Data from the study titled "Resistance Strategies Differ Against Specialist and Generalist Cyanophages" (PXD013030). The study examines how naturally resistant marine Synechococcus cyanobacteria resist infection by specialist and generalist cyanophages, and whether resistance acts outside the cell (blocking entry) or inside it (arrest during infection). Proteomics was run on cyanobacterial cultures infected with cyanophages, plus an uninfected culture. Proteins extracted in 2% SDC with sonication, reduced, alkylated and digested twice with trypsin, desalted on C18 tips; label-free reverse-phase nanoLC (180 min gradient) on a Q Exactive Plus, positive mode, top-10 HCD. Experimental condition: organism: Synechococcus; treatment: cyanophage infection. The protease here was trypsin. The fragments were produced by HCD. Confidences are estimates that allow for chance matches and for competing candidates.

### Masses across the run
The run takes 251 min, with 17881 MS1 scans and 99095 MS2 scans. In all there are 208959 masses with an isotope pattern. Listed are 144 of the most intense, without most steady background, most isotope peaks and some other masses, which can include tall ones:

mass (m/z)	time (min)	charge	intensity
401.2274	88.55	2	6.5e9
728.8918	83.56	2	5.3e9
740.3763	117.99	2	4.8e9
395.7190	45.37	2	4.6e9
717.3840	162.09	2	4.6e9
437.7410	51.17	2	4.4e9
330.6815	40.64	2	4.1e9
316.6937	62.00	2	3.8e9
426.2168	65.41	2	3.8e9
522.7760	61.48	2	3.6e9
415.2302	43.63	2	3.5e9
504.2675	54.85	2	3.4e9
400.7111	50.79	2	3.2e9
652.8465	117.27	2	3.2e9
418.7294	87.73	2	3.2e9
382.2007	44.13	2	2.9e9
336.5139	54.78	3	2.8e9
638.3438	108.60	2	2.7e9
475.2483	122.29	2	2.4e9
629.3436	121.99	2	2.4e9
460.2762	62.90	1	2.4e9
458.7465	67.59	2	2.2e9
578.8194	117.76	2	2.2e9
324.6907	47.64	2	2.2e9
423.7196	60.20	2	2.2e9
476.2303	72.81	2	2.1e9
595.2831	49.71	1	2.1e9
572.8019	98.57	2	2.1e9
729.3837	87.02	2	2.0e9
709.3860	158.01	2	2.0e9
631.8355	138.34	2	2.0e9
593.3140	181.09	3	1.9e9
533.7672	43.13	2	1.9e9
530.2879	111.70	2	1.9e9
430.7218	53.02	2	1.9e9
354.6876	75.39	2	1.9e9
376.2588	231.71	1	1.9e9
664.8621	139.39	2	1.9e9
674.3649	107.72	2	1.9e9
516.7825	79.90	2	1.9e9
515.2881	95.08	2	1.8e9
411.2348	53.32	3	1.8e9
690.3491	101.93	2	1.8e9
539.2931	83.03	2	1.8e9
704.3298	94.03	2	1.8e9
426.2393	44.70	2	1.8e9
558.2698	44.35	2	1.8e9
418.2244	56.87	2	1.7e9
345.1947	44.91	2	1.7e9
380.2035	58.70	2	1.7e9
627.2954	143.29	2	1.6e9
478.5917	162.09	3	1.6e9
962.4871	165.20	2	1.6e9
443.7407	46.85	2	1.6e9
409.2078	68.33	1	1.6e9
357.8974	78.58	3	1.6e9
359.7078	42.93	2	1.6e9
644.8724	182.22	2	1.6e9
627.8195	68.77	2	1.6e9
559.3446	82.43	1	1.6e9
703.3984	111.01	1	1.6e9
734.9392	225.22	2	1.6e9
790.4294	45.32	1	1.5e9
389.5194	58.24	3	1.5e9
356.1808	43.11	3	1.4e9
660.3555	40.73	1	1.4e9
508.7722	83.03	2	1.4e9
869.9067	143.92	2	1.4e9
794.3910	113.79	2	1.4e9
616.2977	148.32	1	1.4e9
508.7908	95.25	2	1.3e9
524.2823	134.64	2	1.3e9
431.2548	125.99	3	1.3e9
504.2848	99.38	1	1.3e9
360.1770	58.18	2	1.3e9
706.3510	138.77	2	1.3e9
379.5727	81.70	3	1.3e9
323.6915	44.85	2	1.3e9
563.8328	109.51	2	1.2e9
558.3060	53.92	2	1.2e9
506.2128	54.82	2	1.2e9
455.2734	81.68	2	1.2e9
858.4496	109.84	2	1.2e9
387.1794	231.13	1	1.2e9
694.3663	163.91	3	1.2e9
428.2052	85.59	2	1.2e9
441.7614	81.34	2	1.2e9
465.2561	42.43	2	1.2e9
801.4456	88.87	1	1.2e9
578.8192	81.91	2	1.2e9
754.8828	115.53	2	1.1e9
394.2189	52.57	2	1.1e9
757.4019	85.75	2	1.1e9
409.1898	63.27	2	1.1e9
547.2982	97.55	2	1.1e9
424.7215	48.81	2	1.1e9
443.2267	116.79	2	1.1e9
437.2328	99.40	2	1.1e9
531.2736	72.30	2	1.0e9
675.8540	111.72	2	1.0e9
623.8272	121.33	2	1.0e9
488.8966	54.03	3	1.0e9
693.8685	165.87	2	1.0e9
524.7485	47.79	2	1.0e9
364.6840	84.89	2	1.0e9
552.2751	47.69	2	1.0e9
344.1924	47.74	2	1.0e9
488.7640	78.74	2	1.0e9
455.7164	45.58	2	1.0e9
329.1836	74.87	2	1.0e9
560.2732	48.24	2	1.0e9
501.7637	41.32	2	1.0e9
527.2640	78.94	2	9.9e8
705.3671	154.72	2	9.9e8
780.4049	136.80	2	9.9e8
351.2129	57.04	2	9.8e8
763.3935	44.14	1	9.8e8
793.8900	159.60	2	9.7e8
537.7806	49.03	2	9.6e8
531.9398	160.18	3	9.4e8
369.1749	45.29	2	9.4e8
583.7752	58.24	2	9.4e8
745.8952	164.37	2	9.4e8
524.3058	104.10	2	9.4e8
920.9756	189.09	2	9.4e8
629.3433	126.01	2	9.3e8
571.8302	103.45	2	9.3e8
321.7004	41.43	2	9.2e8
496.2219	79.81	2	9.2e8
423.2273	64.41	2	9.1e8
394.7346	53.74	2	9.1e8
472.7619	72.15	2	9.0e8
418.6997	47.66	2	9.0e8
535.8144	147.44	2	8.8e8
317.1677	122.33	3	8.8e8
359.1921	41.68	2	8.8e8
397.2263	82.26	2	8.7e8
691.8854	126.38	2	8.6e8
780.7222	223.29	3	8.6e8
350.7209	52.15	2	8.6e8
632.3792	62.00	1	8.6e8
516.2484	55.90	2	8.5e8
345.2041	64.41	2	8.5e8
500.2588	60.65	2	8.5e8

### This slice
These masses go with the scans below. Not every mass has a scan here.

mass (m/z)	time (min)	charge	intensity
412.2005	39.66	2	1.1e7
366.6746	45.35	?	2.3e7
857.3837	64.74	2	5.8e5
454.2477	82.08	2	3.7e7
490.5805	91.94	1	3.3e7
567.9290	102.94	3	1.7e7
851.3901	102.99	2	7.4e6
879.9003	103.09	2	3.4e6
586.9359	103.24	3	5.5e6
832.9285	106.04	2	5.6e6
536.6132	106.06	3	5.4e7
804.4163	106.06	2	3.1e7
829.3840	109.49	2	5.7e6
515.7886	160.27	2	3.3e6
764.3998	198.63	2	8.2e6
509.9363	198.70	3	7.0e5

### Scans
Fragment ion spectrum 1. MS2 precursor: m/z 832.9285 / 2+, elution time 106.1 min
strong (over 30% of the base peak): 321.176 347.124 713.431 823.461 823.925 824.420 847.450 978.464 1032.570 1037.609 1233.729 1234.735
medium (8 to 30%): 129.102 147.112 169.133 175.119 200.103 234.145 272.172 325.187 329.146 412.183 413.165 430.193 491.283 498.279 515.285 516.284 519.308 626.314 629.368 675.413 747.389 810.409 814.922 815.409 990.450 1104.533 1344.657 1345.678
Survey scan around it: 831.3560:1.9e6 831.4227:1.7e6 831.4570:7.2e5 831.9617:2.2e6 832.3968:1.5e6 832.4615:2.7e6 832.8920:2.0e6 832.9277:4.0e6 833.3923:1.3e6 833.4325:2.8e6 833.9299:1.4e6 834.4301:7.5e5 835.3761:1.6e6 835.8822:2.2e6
Likeliest peptide: GNSSSSLK(+57.02)GDLAGISSK - 75%
Interpreted peaks:
129.102	y1-H2O
147.112	y1
234.145	y2
321.176	y3
491.283	y5
675.413	y7
747.389	y15^2
823.925	parent-H2O^2
824.420	parent-NH3^2
847.450	y9
990.450	b10
1032.570	y10
1344.657	b14

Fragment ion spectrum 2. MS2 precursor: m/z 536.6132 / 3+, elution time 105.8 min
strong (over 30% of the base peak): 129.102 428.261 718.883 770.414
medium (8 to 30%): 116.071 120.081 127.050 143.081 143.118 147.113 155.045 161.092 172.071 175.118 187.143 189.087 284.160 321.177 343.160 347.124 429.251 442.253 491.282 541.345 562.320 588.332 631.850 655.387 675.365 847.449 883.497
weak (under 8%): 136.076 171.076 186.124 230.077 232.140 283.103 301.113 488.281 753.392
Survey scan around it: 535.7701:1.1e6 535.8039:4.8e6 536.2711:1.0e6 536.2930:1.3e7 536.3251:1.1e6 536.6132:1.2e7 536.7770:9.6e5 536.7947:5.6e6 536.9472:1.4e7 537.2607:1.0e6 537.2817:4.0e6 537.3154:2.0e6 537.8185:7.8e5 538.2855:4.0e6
Likeliest peptide: GNSSSSLKGDLAGISSK - 99%
Interpreted peaks:
129.102	y1-H2O
147.113	y1
155.045	b2-NH3
161.092	y3^2
172.071	b2
321.177	y3
488.281	y10^2
491.282	y5
562.320	y6
588.332	y12^2
631.850	y13^2
675.365	y14^2
718.883	y15^2
847.449	y9

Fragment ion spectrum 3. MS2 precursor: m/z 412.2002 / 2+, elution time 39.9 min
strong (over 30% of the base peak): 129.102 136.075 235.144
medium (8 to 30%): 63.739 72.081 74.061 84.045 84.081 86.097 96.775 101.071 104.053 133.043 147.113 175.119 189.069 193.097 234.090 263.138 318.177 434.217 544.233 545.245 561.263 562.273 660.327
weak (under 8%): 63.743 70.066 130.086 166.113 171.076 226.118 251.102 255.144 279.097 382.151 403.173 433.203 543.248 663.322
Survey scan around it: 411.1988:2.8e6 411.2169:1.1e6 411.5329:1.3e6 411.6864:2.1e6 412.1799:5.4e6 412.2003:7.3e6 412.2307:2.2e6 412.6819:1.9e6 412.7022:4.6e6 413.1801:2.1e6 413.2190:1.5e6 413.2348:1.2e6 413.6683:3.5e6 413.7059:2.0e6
Likeliest peptide: YVQDGNK - 99%
Interpreted peaks:
72.081	immonium V
84.045	immonium Q-NH3
84.081	immonium K-NH3
101.071	immonium Q
129.102	y1-H2O
130.086	y1-NH3
136.075	immonium Y
147.113	y1
235.144	a2
263.138	b2
318.177	y3
433.203	y4
543.248	y5-H2O
544.233	y5-NH3
561.263	y5
660.327	y6

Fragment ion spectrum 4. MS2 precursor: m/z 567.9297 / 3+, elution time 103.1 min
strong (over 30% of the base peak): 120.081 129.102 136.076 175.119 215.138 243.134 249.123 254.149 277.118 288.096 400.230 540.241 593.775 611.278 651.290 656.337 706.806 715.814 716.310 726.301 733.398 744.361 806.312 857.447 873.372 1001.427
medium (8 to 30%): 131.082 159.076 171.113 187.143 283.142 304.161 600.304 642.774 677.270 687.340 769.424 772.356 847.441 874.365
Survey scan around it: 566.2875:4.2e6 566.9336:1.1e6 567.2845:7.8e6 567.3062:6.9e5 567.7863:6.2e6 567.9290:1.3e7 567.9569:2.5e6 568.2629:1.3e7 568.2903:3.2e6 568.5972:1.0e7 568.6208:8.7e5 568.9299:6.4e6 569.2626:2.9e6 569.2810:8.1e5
Likeliest peptide: GTLEN(+0.98)GKQFDASYDR - 99%
Interpreted peaks:
120.081	immonium F
131.082	a2
136.076	immonium Y
159.076	b2
175.119	y1
187.143	internal TL-CO
215.138	internal TL
243.134	internal LE
254.149	b3-H2O
540.241	y4
593.775	y10^2
611.278	y5
642.774	y11-NH3^2
651.290	y11^2
706.806	y12-H2O^2
715.814	y12^2
716.310	y12^2 iso1
726.301	y6
772.356	y13^2
873.372	y7
1001.427	y8

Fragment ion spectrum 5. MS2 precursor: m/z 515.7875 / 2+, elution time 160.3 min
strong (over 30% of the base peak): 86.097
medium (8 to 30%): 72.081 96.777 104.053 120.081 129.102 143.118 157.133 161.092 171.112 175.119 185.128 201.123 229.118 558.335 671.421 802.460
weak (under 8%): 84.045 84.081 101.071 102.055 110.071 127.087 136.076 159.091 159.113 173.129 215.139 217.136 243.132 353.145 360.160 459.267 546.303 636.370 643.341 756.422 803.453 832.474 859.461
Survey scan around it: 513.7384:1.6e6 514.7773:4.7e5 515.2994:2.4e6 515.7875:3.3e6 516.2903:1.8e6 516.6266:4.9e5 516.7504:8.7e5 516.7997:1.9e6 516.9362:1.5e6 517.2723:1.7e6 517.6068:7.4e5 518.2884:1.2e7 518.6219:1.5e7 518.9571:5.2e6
Likeliest peptide: DLMLVNGLR - 99%
Interpreted peaks:
72.081	immonium V
86.097	immonium L/I
104.053	immonium M
143.118	internal GL-CO
171.112	internal GL
175.119	y1
201.123	a2
229.118	b2
360.160	b3
459.267	y4
558.335	y5
671.421	y6
802.460	y7

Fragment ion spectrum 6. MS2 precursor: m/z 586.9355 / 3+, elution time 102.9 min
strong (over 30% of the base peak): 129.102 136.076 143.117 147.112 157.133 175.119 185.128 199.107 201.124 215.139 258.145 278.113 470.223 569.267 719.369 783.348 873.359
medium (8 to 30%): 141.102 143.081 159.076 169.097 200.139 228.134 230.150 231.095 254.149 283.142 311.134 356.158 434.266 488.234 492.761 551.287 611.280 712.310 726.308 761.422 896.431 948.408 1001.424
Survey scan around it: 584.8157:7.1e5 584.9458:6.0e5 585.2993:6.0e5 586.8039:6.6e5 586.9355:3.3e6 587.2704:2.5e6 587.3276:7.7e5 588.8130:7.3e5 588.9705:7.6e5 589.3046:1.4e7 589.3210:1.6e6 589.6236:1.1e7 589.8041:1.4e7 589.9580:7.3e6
Likeliest peptide: GTLENGK(+58.01)QFDASYDR - 35%
Interpreted peaks:
136.076	immonium Y
159.076	b2
175.119	y1
254.149	b3-H2O
611.280	y5
726.308	y6
873.359	y7
1001.424	y8

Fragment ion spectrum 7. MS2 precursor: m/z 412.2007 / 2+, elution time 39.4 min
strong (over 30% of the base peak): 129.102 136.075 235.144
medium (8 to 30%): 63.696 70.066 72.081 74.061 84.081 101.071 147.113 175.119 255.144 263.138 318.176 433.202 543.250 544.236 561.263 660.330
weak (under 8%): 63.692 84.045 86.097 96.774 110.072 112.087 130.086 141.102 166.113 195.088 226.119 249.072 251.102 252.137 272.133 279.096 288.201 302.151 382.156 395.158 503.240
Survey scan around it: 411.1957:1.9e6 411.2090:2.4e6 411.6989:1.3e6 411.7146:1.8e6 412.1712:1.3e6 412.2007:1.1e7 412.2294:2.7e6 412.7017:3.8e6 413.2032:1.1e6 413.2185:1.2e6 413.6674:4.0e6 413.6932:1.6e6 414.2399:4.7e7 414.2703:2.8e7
The same precursor as scan 3 and at about the same time. The peaks in common include scan 3's b2, y1, y3, y4, y5 and y6.
Likeliest peptide: YVQDGNK - 99%
Interpreted peaks:
72.081	immonium V
84.045	immonium Q-NH3
84.081	immonium K-NH3
101.071	immonium Q
129.102	y1-H2O
130.086	y1-NH3
136.075	immonium Y
147.113	y1
235.144	a2
263.138	b2
272.133	y5-H2O^2
318.176	y3
433.202	y4
543.250	y5-H2O
544.236	y5-NH3
561.263	y5
660.330	y6

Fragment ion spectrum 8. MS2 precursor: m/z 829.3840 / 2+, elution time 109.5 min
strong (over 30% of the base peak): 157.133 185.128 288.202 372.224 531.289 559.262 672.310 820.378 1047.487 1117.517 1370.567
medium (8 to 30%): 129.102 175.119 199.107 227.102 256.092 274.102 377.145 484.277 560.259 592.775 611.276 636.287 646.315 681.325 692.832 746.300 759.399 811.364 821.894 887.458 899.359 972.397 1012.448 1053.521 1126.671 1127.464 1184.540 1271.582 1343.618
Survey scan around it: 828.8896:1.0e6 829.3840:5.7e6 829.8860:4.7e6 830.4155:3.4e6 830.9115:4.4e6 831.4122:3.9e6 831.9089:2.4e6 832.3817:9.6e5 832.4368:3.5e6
Likeliest peptide: GTDLSHC(+57.02)QLDGADLR - 99%
Interpreted peaks:
175.119	y1
256.092	b3-H2O
274.102	b3
288.202	y2
531.289	y5
592.775	y10^2
611.276	b6
636.287	y11^2
646.315	y6
692.832	y12^2
759.399	y7
820.378	parent-H2O^2
887.458	y8
899.359	b8
1012.448	b9
1047.487	y9
1127.464	b10
1184.540	y10
1271.582	y11
1370.567	b13

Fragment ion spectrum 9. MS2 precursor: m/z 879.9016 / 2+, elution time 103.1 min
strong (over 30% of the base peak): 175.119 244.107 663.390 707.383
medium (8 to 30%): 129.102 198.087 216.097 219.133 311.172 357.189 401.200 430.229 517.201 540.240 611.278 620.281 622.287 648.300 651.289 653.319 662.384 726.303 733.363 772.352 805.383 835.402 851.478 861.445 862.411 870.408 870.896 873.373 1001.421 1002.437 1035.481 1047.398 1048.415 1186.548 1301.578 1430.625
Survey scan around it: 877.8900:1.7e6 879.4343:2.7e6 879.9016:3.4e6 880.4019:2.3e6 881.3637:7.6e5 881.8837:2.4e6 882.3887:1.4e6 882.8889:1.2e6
Likeliest peptide: GTLENGK(+58.01)QFDASYDR - 40%
Interpreted peaks:
175.119	y1
401.200	b4
540.240	y4
611.278	y5
726.303	y6
870.896	parent-H2O^2
873.373	y7
1001.421	y8

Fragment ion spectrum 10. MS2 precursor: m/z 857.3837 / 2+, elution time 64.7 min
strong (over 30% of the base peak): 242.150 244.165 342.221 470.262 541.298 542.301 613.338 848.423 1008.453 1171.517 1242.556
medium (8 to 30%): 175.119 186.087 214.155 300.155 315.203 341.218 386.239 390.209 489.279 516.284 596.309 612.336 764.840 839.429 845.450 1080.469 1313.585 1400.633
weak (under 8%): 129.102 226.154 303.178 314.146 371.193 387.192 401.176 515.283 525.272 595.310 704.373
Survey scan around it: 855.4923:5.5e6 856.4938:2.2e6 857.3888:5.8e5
Likeliest peptide: ANQSAAYC(+57.02)GSSQVSQR - 99%
Interpreted peaks:
175.119	y1
186.087	b2
303.178	y2
314.146	b3
390.209	y3
401.176	b4
489.279	y4
704.373	y6
764.840	y14^2
848.423	y8
1008.453	y9
1171.517	y10
1242.556	y11
1313.585	y12
1400.633	y13

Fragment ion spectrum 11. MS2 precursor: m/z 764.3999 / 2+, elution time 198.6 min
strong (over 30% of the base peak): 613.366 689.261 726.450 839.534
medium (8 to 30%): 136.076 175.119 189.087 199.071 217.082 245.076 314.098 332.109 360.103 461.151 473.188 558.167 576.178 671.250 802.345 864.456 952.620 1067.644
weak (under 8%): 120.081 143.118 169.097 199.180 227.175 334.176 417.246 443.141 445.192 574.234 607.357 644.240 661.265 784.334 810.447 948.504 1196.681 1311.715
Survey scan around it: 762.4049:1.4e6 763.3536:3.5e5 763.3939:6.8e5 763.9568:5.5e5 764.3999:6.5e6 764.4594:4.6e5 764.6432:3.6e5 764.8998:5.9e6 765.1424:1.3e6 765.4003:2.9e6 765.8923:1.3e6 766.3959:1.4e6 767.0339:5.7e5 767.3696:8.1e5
Likeliest peptide: DTDEDLILPVLER - 99%
Interpreted peaks:
175.119	y1
189.087	a2
199.071	b2-H2O
199.180	internal LI-CO
217.082	b2
227.175	internal LI
245.076	internal DE
314.098	b3-H2O
332.109	b3
360.103	internal DED
417.246	y3
443.141	b4-H2O
461.151	b4
473.188	internal DEDL
558.167	b5-H2O
576.178	b5
613.366	y5
661.265	a6
671.250	b6-H2O
689.261	b6
726.450	y6
784.334	b7-H2O
802.345	b7
839.534	y7
952.620	y8
1067.644	y9
1196.681	y10
1311.715	y11

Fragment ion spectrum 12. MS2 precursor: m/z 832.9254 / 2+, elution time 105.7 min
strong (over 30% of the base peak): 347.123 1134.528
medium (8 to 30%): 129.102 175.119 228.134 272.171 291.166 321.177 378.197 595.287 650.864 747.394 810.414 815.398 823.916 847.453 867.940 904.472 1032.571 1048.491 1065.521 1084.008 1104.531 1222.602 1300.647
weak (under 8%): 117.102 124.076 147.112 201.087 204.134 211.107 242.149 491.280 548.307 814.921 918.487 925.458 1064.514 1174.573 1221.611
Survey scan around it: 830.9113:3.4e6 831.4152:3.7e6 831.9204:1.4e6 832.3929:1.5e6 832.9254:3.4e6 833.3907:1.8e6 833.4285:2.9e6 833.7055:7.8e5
Likeliest peptide: unassigned

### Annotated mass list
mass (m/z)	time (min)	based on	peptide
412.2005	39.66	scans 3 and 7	YVQDGNK
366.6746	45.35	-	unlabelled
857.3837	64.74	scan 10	ANQSAAYC(+57.02)GSSQVSQR
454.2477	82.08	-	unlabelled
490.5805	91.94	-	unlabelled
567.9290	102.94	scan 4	GTLEN(+0.98)GKQFDASYDR
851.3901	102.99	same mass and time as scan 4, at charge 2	GTLEN(+0.98)GKQFDASYDR
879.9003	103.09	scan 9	GTLENGK(+58.01)QFDASYDR (only a guess)
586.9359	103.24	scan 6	GTLENGK(+58.01)QFDASYDR (only a guess)
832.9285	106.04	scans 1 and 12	GNSSSSLK(+57.02)GDLAGISSK (uncertain)
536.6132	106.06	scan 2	GNSSSSLKGDLAGISSK
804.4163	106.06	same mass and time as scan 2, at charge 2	GNSSSSLKGDLAGISSK
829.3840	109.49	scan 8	GTDLSHC(+57.02)QLDGADLR
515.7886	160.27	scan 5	DLMLVNGLR
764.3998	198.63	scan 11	DTDEDLILPVLER
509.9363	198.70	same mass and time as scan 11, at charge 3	DTDEDLILPVLER